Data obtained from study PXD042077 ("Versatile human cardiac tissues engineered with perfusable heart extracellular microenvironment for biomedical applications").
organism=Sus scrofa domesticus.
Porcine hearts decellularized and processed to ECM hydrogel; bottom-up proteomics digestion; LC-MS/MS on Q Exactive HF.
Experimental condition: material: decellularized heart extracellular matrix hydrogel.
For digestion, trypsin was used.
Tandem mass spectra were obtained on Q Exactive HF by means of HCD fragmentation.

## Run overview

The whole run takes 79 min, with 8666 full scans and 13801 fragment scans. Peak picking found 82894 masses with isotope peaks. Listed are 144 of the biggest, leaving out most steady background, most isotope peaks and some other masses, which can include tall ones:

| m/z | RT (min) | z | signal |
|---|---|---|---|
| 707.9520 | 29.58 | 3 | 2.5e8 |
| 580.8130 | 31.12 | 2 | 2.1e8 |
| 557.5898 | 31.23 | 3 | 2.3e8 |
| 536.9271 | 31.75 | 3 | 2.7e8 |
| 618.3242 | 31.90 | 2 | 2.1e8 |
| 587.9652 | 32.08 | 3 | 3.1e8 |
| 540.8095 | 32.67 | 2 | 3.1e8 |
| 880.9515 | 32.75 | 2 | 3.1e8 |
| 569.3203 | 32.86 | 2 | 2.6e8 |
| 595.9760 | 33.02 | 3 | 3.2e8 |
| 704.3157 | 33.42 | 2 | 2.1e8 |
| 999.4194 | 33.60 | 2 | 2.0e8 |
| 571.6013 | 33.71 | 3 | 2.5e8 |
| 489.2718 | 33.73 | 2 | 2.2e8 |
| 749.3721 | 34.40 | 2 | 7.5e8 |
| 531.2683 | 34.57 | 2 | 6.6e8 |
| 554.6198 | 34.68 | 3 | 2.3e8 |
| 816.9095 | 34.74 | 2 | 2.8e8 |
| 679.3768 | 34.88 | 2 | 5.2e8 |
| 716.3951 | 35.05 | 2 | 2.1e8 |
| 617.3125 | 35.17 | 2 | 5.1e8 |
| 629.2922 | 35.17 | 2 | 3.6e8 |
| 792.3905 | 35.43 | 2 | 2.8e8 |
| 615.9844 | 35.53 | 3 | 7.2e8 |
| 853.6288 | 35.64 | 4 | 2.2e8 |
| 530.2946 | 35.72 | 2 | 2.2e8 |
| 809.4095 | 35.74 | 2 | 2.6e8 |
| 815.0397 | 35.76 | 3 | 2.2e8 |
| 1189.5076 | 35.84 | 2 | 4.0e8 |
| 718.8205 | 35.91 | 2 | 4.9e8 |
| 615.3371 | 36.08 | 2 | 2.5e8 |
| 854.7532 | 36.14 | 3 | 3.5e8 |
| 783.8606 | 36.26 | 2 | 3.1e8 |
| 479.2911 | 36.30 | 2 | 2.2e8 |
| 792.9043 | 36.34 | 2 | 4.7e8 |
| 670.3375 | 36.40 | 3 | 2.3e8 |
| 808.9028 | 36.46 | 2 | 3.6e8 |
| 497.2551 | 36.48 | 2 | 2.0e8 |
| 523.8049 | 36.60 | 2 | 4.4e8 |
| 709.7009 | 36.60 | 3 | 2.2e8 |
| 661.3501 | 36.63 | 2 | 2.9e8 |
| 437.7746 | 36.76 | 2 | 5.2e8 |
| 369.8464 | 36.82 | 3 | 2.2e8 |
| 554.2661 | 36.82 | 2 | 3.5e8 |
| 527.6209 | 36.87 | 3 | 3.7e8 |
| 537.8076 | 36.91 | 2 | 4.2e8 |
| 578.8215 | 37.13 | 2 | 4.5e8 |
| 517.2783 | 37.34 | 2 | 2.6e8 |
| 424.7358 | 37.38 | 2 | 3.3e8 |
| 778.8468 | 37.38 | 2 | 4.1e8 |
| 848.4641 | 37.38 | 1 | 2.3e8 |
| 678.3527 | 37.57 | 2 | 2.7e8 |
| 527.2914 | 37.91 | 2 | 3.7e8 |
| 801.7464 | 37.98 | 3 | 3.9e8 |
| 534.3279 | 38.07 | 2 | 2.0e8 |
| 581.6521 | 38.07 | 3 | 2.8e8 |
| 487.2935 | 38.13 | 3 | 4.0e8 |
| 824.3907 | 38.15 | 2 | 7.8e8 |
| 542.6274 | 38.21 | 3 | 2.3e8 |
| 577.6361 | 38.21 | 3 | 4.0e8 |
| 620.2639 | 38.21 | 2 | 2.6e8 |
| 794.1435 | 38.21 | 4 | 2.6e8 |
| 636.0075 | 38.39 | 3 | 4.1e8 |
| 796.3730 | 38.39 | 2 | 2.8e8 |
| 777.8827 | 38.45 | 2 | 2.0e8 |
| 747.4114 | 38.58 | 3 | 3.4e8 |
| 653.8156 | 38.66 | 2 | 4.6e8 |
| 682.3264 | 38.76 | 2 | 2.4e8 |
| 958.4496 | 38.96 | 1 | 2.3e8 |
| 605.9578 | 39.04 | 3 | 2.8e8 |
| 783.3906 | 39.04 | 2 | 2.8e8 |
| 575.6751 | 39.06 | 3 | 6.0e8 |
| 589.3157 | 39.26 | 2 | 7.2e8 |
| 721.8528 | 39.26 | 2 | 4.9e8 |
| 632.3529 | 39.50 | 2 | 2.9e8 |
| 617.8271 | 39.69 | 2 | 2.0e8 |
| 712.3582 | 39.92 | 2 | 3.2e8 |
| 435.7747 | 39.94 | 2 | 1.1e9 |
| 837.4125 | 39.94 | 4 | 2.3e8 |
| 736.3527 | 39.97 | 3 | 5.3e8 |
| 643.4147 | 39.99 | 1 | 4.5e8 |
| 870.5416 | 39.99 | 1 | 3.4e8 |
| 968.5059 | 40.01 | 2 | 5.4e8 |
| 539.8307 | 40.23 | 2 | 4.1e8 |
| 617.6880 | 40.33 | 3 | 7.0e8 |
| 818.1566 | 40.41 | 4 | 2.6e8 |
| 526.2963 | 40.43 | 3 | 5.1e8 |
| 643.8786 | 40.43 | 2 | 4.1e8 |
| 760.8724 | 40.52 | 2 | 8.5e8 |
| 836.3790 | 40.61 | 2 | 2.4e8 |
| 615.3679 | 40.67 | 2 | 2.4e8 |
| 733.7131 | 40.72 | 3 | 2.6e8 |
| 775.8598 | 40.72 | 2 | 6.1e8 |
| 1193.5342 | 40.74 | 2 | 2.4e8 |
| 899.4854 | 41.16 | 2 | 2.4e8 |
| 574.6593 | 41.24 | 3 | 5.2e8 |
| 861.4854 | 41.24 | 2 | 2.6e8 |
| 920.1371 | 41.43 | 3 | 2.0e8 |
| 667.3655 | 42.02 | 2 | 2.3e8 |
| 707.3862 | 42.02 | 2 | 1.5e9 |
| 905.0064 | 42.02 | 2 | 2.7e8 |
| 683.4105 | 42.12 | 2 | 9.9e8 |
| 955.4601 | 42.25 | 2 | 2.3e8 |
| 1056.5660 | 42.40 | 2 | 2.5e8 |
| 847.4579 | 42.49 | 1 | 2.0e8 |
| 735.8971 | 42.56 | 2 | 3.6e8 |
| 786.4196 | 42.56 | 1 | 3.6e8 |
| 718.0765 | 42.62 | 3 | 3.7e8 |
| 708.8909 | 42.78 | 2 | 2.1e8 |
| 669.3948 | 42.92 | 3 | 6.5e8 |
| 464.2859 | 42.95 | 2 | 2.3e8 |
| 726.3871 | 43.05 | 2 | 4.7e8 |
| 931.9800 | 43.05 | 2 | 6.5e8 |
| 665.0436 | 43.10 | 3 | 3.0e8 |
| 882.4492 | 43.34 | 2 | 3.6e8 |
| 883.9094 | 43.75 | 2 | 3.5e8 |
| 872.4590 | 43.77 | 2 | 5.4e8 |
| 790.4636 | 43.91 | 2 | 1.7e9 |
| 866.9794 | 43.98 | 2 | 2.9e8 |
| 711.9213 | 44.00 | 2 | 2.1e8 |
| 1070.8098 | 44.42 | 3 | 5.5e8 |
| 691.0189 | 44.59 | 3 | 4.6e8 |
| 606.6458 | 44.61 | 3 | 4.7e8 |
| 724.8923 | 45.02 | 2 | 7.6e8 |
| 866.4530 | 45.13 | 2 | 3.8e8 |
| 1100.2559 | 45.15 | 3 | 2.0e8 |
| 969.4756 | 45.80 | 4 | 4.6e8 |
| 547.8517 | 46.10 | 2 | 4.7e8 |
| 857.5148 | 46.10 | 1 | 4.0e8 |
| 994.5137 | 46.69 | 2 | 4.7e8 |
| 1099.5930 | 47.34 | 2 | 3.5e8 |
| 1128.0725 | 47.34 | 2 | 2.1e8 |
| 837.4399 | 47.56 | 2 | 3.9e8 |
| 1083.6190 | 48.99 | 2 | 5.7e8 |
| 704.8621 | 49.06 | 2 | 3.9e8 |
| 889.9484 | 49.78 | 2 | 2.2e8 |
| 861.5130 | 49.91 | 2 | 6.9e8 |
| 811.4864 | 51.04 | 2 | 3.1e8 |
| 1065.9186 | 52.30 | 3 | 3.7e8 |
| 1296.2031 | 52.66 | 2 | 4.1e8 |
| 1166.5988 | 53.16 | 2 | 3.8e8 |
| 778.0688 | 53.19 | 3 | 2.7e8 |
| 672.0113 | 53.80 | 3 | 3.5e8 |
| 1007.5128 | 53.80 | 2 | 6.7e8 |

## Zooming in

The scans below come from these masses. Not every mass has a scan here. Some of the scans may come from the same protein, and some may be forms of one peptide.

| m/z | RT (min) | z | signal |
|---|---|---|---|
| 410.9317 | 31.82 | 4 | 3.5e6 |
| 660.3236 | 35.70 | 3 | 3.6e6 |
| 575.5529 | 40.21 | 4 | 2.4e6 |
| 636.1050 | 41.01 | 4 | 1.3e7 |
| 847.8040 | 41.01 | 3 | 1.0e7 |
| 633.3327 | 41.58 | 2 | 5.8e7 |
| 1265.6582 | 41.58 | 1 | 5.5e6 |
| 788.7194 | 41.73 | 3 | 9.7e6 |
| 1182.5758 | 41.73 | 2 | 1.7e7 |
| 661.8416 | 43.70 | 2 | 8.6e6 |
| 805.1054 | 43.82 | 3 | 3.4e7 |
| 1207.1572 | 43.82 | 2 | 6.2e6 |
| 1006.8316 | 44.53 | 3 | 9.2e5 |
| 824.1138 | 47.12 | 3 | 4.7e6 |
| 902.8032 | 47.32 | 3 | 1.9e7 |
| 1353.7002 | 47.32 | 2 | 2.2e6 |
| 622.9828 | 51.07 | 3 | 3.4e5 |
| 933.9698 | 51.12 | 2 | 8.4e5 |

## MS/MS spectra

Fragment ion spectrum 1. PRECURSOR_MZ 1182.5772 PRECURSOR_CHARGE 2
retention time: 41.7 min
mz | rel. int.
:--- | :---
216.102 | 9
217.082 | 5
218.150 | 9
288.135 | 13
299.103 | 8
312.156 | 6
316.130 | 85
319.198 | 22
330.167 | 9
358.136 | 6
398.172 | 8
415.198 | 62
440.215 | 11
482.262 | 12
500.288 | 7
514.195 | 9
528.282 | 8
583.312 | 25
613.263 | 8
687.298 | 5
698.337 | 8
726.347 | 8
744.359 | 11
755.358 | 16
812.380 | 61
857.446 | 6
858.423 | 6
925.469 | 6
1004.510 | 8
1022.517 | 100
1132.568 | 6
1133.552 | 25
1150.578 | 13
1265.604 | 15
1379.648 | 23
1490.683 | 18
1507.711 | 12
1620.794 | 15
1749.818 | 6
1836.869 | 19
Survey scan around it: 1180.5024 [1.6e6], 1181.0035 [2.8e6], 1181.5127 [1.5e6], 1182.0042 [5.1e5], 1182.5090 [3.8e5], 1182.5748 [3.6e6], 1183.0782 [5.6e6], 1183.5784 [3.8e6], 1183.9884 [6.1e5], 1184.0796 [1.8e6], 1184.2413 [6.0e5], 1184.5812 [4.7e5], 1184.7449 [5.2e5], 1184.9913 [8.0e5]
Peaks accounted for: 218.150 is y2 +AK | 319.198 is y3 +T | 482.262 is y4 +Y | 583.312 is y5 +T | 698.337 is y6 +D | 755.358 is y7 +G | 812.380 is y8 +G | 925.469 is y9 +I | 1022.517 is y10 +P | 1150.578 is y11 +Q | 1265.604 is y12 +D | 1379.648 is y13 +N | 1507.711 is y14 +Q | 1620.794 is y15 +L | 1749.818 is y16 +E | 1836.869 is y17 +S | 316.130 is b2 +WE | 415.198 is b3 +V | 528.282 is b4 +I | 744.359 is b6 +SE | 857.446 is b7 +L | 1004.510 is y10-H2O | 1132.568 is y11-H2O | 1133.552 is y11-NH3 | 1490.683 is y14-NH3 | 726.347 is b6-H2O | 288.135 is a2 | 500.288 is a4 | 217.082 is internal SE | 312.156 is internal ISE-H2O | 330.167 is internal ISE | 358.136 is internal QND | 440.215 is internal PIGGD
What it could be:
  WEVISELQNDQPIGGDTYTAK | 99%

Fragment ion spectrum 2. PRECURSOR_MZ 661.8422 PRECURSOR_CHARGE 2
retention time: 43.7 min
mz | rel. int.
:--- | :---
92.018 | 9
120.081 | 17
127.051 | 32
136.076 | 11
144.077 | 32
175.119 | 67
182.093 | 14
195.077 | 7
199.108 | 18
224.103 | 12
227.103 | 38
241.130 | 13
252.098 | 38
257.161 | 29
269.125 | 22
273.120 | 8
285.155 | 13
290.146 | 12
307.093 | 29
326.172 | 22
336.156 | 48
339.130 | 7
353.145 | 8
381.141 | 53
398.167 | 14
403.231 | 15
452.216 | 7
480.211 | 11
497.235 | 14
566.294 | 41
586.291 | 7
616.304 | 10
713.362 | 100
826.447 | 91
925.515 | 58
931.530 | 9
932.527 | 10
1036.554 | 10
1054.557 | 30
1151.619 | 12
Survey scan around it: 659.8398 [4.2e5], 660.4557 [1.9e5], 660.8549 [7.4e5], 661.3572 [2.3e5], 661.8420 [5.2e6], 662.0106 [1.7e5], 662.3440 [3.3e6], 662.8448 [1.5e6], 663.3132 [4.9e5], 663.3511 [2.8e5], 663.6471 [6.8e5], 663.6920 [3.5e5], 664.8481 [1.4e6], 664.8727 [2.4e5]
Peaks accounted for: 175.119 is y1 +R | 290.146 is y2 +D | 403.231 is y3 +L | 566.294 is y4 +Y | 713.362 is y5 +F | 826.447 is y6 +L | 925.515 is y7 +V | 1054.557 is y8 +E | 1151.619 is y9 +P | 269.125 is b2 +[+57.0215]-NP | 398.167 is b3 +E | 497.235 is b4 +V | 273.120 is y2-NH3 | 1036.554 is y8-H2O | 252.098 is b2-NH3 | 381.141 is b3-NH3 | 480.211 is b4-NH3 | 144.077 is a1 | 241.130 is a2 | 199.108 is internal PE-CO | 227.103 is internal PE | 326.172 is internal PEV | 120.081 is imm(F) | 136.076 is imm(Y)
What it could be:
  [+57.0215]-NPEVLFYLDR | 55%

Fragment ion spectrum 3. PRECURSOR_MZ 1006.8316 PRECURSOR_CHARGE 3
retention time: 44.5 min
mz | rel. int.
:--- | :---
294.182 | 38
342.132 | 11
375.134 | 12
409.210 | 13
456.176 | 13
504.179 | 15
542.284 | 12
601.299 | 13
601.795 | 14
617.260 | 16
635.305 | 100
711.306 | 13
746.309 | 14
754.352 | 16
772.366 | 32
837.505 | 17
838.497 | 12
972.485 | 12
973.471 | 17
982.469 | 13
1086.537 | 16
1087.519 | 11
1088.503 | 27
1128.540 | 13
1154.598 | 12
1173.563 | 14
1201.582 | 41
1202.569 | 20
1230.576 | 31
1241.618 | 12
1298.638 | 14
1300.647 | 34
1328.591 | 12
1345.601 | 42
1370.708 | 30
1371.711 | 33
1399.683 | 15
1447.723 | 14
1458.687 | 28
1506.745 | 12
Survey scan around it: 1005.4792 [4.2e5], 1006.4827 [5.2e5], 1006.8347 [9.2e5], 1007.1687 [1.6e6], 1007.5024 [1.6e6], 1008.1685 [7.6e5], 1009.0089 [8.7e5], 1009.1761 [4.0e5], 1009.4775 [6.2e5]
Peaks accounted for: 294.182 is y2 +FK | 409.210 is y3 +D | 635.305 is y5 +PE | 772.366 is y6 +H | 972.485 is y8 +SI | 1086.537 is y9 +N | 1173.563 is y10 +S | 1230.576 is y11 +G | 1345.601 is y12 +D | 1458.687 is y13 +L | 375.134 is b3 +VDC[+57.0215] | 504.179 is b4 +E | 617.260 is b5 +I | 746.309 is b6 +E | 973.471 is b8 +KV | 1088.503 is b9 +D | 1201.582 is b10 +L | 601.299 is b10++ | 1300.647 is b11 +V | 1447.723 is b12 +F | 754.352 is y6-H2O | 1328.591 is y12-NH3 | 342.132 is internal PED | 601.795 is b10++ 13C
What it could be:
  VDC[+57.0215]EIEKVDLVFLLDGSNSIHPEDFK | 99%

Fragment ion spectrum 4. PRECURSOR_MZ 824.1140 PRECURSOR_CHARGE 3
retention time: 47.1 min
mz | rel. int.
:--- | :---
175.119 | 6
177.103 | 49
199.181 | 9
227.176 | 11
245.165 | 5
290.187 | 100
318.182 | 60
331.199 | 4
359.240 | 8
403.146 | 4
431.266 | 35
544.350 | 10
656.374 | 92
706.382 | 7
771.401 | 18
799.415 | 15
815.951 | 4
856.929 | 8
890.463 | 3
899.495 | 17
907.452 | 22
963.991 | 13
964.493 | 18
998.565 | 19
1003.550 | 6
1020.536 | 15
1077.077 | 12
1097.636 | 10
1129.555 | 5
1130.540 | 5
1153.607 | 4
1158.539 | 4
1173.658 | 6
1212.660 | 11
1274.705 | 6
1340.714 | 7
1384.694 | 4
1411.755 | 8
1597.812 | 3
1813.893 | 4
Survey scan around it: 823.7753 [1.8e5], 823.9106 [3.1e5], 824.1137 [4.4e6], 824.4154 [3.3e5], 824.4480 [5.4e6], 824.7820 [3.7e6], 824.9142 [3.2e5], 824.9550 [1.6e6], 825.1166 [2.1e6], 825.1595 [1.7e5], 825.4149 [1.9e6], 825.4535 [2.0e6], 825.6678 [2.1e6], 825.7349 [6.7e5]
Peaks accounted for: 175.119 is y1 +R | 359.240 is y3 +AL | 656.374 is y6 +PAE | 771.401 is y7 +D | 899.495 is y8 +K | 998.565 is y9 +V | 1097.636 is y10 +V | 1212.660 is y11 +D | 1340.714 is y12 +Q | 1411.755 is y13 +A | 706.382 is y13++ | 1597.812 is y15 +GE | 799.415 is y15++ | 856.929 is y16++ +D | 1813.893 is y17 +T | 907.452 is y17++ | 963.991 is y18++ +I | 1020.536 is y19++ +L | 1077.077 is y20++ +I | 318.182 is b2 +[+57.0215]-FL | 431.266 is b3 +I | 544.350 is b4 +L | 177.103 is a1 | 290.187 is a2 | 199.181 is internal LI-CO | 227.176 is internal LI | 403.146 is internal TDGE | 964.493 is y18++ 13C
What it could be:
  [+57.0215]-FLILITDGEAQDVVKDPAEALR | 65%

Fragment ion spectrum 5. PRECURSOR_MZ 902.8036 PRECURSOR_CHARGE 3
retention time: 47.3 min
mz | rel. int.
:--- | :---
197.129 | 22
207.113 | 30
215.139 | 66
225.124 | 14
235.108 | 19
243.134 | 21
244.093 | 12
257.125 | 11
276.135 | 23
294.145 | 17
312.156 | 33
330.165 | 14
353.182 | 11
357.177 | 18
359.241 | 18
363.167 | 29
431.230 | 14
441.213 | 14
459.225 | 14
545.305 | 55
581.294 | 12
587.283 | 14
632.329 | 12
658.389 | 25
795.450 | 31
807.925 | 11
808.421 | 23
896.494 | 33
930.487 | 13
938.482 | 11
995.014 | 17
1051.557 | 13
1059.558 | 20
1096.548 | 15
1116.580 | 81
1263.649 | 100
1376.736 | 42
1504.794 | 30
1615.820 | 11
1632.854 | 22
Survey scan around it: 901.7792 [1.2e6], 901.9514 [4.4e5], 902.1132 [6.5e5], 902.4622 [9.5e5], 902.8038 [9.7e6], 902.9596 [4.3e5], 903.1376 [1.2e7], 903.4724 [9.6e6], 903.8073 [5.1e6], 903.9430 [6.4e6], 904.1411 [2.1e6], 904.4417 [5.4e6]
Peaks accounted for: 359.241 is y3 +ALR | 545.305 is y5 +GE | 658.389 is y6 +I | 795.450 is y7 +H | 896.494 is y8 +T | 1059.558 is y9 +Y | 1116.580 is y10 +G | 1263.649 is y11 +F | 632.329 is y11++ | 1376.736 is y12 +I | 1504.794 is y13 +Q | 1632.854 is y14 +Q | 930.487 is y16++ +NI | 995.014 is y17++ +E | 1051.557 is y18++ +I | 243.134 is b2 +EI | 330.165 is b3 +S | 1615.820 is y14-NH3 | 807.925 is y14-H2O++ | 808.421 is y14-NH3++ | 225.124 is b2-H2O | 312.156 is b3-H2O | 459.225 is b4-H2O | 587.283 is b5-H2O | 215.139 is a2 | 207.113 is internal SF-CO | 235.108 is internal SF | 244.093 is internal EN | 257.125 is internal QQ | 276.135 is internal FQ | 357.177 is internal IEN | 363.167 is internal SFQ
What it could be:
  EISFQIENIQQIFGYTHIGEALR | 99%

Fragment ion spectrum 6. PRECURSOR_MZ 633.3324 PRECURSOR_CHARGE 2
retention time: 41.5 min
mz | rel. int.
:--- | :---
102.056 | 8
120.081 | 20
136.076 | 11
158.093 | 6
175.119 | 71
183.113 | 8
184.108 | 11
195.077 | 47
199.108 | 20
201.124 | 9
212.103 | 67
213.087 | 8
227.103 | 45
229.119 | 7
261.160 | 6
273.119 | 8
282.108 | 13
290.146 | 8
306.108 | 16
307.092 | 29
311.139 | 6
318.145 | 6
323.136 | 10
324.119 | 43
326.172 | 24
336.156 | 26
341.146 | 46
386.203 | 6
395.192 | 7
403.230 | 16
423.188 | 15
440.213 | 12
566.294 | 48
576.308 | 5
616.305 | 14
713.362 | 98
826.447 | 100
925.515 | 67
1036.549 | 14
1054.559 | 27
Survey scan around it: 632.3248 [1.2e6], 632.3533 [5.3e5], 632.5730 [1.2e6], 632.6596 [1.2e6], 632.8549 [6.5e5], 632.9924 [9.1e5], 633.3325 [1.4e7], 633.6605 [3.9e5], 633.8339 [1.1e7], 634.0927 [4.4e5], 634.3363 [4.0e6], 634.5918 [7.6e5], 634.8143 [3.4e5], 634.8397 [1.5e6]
Peaks accounted for: 175.119 is y1 +R | 290.146 is y2 +D | 403.230 is y3 +L | 566.294 is y4 +Y | 713.362 is y5 +F | 826.447 is y6 +L | 925.515 is y7 +V | 1054.559 is y8 +E | 576.308 is y9++ +P | 212.103 is b2 +NP | 341.146 is b3 +E | 440.213 is b4 +V | 158.093 is y1-NH3 | 273.119 is y2-NH3 | 386.203 is y3-NH3 | 1036.549 is y8-H2O | 195.077 is b2-NH3 | 323.136 is b3-H2O | 324.119 is b3-NH3 | 423.188 is b4-NH3 | 184.108 is a2 | 199.108 is internal PE-CO | 201.124 is internal EV-CO | 227.103 is internal PE | 229.119 is internal EV | 261.160 is internal LF | 311.139 is internal FY | 326.172 is internal PEV | 102.056 is imm(E) | 120.081 is imm(F) | 136.076 is imm(Y)
What it could be:
  NPEVLFYLDR | 99%

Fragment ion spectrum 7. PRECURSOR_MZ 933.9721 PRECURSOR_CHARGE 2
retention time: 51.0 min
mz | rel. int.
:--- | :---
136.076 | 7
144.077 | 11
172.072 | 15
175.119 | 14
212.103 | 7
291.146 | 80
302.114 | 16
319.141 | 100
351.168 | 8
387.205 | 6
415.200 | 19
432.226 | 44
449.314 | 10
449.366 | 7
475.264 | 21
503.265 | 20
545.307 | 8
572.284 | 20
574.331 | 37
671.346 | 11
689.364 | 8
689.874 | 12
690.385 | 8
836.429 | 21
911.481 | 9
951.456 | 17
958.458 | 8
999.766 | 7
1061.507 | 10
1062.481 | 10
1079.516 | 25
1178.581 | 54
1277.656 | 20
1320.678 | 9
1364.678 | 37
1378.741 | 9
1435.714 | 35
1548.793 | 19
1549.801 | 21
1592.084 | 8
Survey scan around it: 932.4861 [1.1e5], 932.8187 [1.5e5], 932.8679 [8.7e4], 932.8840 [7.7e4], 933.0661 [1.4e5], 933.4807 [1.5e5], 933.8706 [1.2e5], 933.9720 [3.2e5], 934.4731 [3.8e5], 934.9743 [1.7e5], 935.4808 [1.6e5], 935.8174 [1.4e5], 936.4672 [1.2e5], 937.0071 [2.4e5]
Peaks accounted for: 175.119 is y1 +R | 475.264 is y4 +SVN | 574.331 is y5 +V | 836.429 is y7 +FD | 951.456 is y8 +D | 1079.516 is y9 +Q | 1277.656 is y11 +VV | 1364.678 is y12 +S | 1435.714 is y13 +A | 1548.793 is y14 +L | 172.072 is b1 +[+57.0215]-N | 319.141 is b2 +F | 432.226 is b3 +L | 503.265 is b4 +A | 689.364 is b6 +SV | 1178.581 is b10 | 1061.507 is y9-H2O | 1062.481 is y9-NH3 | 302.114 is b2-NH3 | 415.200 is b3-NH3 | 572.284 is b5-H2O | 671.346 is b6-H2O | 144.077 is a1 | 291.146 is a2 | 1549.801 is y14 13C
What it could be:
  [+57.0215]-NFLASVVQDFDVSVNR | 85%

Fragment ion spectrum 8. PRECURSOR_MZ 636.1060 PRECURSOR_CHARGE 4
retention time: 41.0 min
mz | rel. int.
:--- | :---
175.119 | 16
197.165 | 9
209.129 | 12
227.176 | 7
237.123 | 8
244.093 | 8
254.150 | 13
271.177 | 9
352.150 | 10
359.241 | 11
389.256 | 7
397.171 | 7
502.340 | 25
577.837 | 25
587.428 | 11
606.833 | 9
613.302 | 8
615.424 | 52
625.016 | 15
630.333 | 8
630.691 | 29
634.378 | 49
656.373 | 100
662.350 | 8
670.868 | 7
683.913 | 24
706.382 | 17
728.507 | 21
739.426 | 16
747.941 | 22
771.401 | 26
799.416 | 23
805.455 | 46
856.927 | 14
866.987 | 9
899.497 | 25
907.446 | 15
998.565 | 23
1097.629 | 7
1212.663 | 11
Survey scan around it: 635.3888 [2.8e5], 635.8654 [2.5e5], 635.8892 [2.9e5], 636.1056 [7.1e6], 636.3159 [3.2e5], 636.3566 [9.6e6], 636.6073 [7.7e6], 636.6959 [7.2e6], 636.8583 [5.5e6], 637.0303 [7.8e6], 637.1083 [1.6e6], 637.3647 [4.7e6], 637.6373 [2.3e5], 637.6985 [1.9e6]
Peaks accounted for: 175.119 is y1 +R | 359.241 is y3 +AL | 656.373 is y6 +PAE | 771.401 is y7 +D | 899.497 is y8 +K | 998.565 is y9 +V | 1097.629 is y10 +V | 1212.663 is y11 +D | 606.833 is y11++ | 670.868 is y12++ +Q | 706.382 is y13++ +A | 799.416 is y15++ +GE | 856.927 is y16++ +D | 907.446 is y17++ +T | 389.256 is b3 +KFL | 502.340 is b4 +I | 615.424 is b5 +L | 728.507 is b6 +I | 271.177 is y2-NH3 | 662.350 is y12-NH3++ | 587.428 is a5 | 227.176 is internal LI | 244.093 is internal QD
What it could be:
  KFLILITDGEAQDVVKDPAEALR | 99%

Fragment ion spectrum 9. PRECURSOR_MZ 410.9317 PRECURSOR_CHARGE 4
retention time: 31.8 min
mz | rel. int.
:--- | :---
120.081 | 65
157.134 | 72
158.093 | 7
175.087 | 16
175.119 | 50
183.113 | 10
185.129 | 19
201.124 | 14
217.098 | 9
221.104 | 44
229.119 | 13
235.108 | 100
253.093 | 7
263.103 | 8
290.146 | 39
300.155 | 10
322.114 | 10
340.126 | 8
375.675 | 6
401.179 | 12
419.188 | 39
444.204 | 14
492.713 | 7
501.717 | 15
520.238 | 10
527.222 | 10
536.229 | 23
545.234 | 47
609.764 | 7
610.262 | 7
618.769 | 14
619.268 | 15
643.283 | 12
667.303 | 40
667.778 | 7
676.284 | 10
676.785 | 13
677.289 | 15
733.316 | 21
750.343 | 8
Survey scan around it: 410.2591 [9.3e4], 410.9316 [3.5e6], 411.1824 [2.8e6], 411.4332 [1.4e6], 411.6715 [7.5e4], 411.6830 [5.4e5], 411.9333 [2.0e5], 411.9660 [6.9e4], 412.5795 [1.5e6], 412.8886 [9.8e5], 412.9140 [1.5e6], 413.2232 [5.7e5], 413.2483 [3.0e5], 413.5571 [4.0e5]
Peaks accounted for: 175.119 is y1 +R | 290.146 is y2 +D | 419.188 is y3 +E | 520.238 is y4 +T | 667.303 is y5 +F | 185.129 is b2 +AL | 300.155 is b3 +D | 676.284 is b11++ | 158.093 is y1-NH3 | 401.179 is y3-H2O | 157.134 is a2 | 201.124 is internal LD-CO | 217.098 is internal FS-H2O | 229.119 is internal LD | 235.108 is internal FS | 263.103 is internal DF | 120.081 is imm(F) | 676.785 is b11++ 13C | 677.289 is b11++ 13C2
What it could be:
  ALDFSDH[+57.0215]MFTEDR | 45%
  [+57.0215]-ALDFSDHMFTEDR | 15%
  ALDFSDHM[+57.0215]FTEDR | 10%

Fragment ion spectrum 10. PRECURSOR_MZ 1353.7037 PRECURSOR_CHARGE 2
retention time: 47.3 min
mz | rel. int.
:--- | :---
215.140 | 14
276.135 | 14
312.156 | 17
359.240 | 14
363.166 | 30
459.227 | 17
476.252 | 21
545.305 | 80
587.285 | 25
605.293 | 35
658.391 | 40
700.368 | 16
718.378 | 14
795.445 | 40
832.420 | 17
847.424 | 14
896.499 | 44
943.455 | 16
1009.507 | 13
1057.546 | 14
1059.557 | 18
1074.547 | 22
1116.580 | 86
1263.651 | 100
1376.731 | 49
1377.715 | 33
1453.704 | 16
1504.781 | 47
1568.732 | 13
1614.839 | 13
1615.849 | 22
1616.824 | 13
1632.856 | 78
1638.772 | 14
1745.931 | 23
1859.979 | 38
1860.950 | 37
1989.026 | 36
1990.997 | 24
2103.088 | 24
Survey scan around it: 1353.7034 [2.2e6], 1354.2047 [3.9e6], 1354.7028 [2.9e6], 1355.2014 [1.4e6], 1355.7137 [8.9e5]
The same neutral mass as scan 5, in a different charge state and at about the same time. Shared peaks include scan 5's y7, y8, y9, y10, y11, y12, y13 and y14.
Peaks accounted for: 359.240 is y3 +ALR | 545.305 is y5 +GE | 658.391 is y6 +I | 795.445 is y7 +H | 896.499 is y8 +T | 1059.557 is y9 +Y | 1116.580 is y10 +G | 1263.651 is y11 +F | 1376.731 is y12 +I | 1504.781 is y13 +Q | 1632.856 is y14 +Q | 1745.931 is y15 +I | 1859.979 is y16 +N | 1989.026 is y17 +E | 605.293 is b5 | 718.378 is b6 +I | 847.424 is b7 +E | 1074.547 is b9 +NI | 1614.839 is y14-H2O | 312.156 is b3-H2O | 459.227 is b4-H2O | 587.285 is b5-H2O | 700.368 is b6-H2O | 943.455 is b8-H2O | 215.140 is a2 | 276.135 is internal FQ | 363.166 is internal SFQ | 476.252 is internal ISFQ | 1615.849 is y14-H2O 13C
What it could be:
  EISFQIENIQQIFGYTHIGEALR | 99%

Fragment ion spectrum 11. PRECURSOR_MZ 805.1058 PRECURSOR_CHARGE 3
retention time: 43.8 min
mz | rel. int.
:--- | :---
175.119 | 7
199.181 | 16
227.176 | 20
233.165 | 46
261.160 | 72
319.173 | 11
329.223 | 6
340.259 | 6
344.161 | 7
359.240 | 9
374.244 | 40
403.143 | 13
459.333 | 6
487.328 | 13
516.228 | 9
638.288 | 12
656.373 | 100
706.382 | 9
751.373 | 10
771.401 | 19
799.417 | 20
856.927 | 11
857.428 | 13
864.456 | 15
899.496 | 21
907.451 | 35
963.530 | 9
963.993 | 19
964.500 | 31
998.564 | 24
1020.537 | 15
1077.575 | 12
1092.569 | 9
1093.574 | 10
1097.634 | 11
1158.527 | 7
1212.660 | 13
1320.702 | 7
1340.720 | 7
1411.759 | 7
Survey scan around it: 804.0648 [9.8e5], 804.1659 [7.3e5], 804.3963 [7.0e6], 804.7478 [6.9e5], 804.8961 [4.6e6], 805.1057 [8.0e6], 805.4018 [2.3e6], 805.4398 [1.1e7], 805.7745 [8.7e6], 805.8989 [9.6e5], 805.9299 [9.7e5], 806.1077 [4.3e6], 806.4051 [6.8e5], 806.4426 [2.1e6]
Against scan 8, the neutral mass is about 128.10 Da lighter. Shared peaks include that scan's y8, y9, y10, y11, y13++, y15++, y16++ and y17++. Moved by the same mass: scan 8's b3 to 261.160 (b2 here), b4 to 374.244 (b3 here), b5 to 487.328 (b4 here).
Peaks accounted for: 175.119 is y1 +R | 359.240 is y3 +AL | 656.373 is y6 +PAE | 771.401 is y7 +D | 899.496 is y8 +K | 998.564 is y9 +V | 1097.634 is y10 +V | 1212.660 is y11 +D | 1340.720 is y12 +Q | 1411.759 is y13 +A | 706.382 is y13++ | 799.417 is y15++ +GE | 856.927 is y16++ +D | 907.451 is y17++ +T | 963.993 is y18++ +I | 1020.537 is y19++ +L | 261.160 is b2 +FL | 374.244 is b3 +I | 487.328 is b4 +L | 233.165 is a2 | 459.333 is a4 | 199.181 is internal LI-CO | 227.176 is internal LI | 340.259 is internal LIL | 857.428 is y16++ 13C | 964.500 is y18++ 13C
What it could be:
  FLILITDGEAQDVVKDPAEALR | 99%

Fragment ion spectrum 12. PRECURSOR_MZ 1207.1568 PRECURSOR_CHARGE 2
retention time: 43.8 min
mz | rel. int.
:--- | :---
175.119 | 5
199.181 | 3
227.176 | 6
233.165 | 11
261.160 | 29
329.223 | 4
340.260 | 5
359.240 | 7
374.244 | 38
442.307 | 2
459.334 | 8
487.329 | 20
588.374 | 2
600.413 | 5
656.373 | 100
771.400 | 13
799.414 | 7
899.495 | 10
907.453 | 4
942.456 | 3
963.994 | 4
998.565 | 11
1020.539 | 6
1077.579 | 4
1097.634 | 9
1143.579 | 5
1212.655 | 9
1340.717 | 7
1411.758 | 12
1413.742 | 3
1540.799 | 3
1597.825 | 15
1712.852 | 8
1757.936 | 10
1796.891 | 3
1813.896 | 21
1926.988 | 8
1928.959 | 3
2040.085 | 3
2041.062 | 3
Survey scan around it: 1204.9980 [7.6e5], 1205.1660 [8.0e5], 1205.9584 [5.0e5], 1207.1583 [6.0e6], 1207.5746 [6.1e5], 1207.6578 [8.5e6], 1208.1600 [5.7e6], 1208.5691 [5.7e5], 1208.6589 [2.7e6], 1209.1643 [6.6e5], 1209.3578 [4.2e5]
Same neutral mass as scan 11, at another charge and at about the same time. The peaks in common include scan 11's y10, y11, y12, y13, y15++, y17++, y18++ and y19++.
Peaks accounted for: 175.119 is y1 +R | 359.240 is y3 +AL | 656.373 is y6 +PAE | 771.400 is y7 +D | 899.495 is y8 +K | 998.565 is y9 +V | 1097.634 is y10 +V | 1212.655 is y11 +D | 1340.717 is y12 +Q | 1411.758 is y13 +A | 1540.799 is y14 +E | 1597.825 is y15 +G | 799.414 is y15++ | 1712.852 is y16 +D | 1813.896 is y17 +T | 907.453 is y17++ | 1926.988 is y18 +I | 963.994 is y18++ | 1020.539 is y19++ +L | 261.160 is b2 +FL | 374.244 is b3 +I | 487.329 is b4 +L | 600.413 is b5 +I | 1757.936 is b16 | 233.165 is a2 | 459.334 is a4 | 199.181 is internal LI-CO | 227.176 is internal LI | 340.260 is internal LIL
What it could be:
  FLILITDGEAQDVVKDPAEALR | 99%

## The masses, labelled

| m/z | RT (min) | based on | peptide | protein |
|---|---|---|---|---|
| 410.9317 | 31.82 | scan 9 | ALDFSDH[+57.0215]MFTEDR (only a guess) | COL6A6, if the peptide is right |
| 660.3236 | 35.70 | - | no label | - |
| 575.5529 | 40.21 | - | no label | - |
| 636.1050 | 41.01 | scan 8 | KFLILITDGEAQDVVKDPAEALR | COL6A6 |
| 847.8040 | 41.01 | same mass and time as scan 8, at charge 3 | KFLILITDGEAQDVVKDPAEALR | COL6A6 |
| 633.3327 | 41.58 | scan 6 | NPEVLFYLDR | COL6A6 |
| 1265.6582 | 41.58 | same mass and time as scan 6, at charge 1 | NPEVLFYLDR | COL6A6 |
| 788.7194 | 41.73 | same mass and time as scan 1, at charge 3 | WEVISELQNDQPIGGDTYTAK | COL6A6 |
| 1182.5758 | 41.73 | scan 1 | WEVISELQNDQPIGGDTYTAK | COL6A6 |
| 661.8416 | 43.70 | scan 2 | [+57.0215]-NPEVLFYLDR (uncertain) | COL6A6, if the peptide is right |
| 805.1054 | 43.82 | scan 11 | FLILITDGEAQDVVKDPAEALR | COL6A6 |
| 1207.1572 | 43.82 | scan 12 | FLILITDGEAQDVVKDPAEALR | COL6A6 |
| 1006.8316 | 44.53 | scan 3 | VDC[+57.0215]EIEKVDLVFLLDGSNSIHPEDFK | COL6A6 |
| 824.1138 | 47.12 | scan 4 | [+57.0215]-FLILITDGEAQDVVKDPAEALR (uncertain) | COL6A6, if the peptide is right |
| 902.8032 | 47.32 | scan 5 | EISFQIENIQQIFGYTHIGEALR | COL6A6 |
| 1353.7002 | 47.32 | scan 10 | EISFQIENIQQIFGYTHIGEALR | COL6A6 |
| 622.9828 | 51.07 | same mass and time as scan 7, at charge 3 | [+57.0215]-NFLASVVQDFDVSVNR | COL6A6 |
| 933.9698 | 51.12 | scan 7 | [+57.0215]-NFLASVVQDFDVSVNR | COL6A6 |

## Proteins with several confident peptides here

- Scans 1, 3, 5, 6, 7, 8, 10, 11 and 12: 7 peptides of Collagen type VI alpha 6 chain (COL6A6, A0A8D1BDC1). These scans cover residues 722-744, 854-863, 868-888, 990-1015, 1019-1034 and 1060-1082 of its 2268 residues. Scans 2, 4 and 9 may belong here too.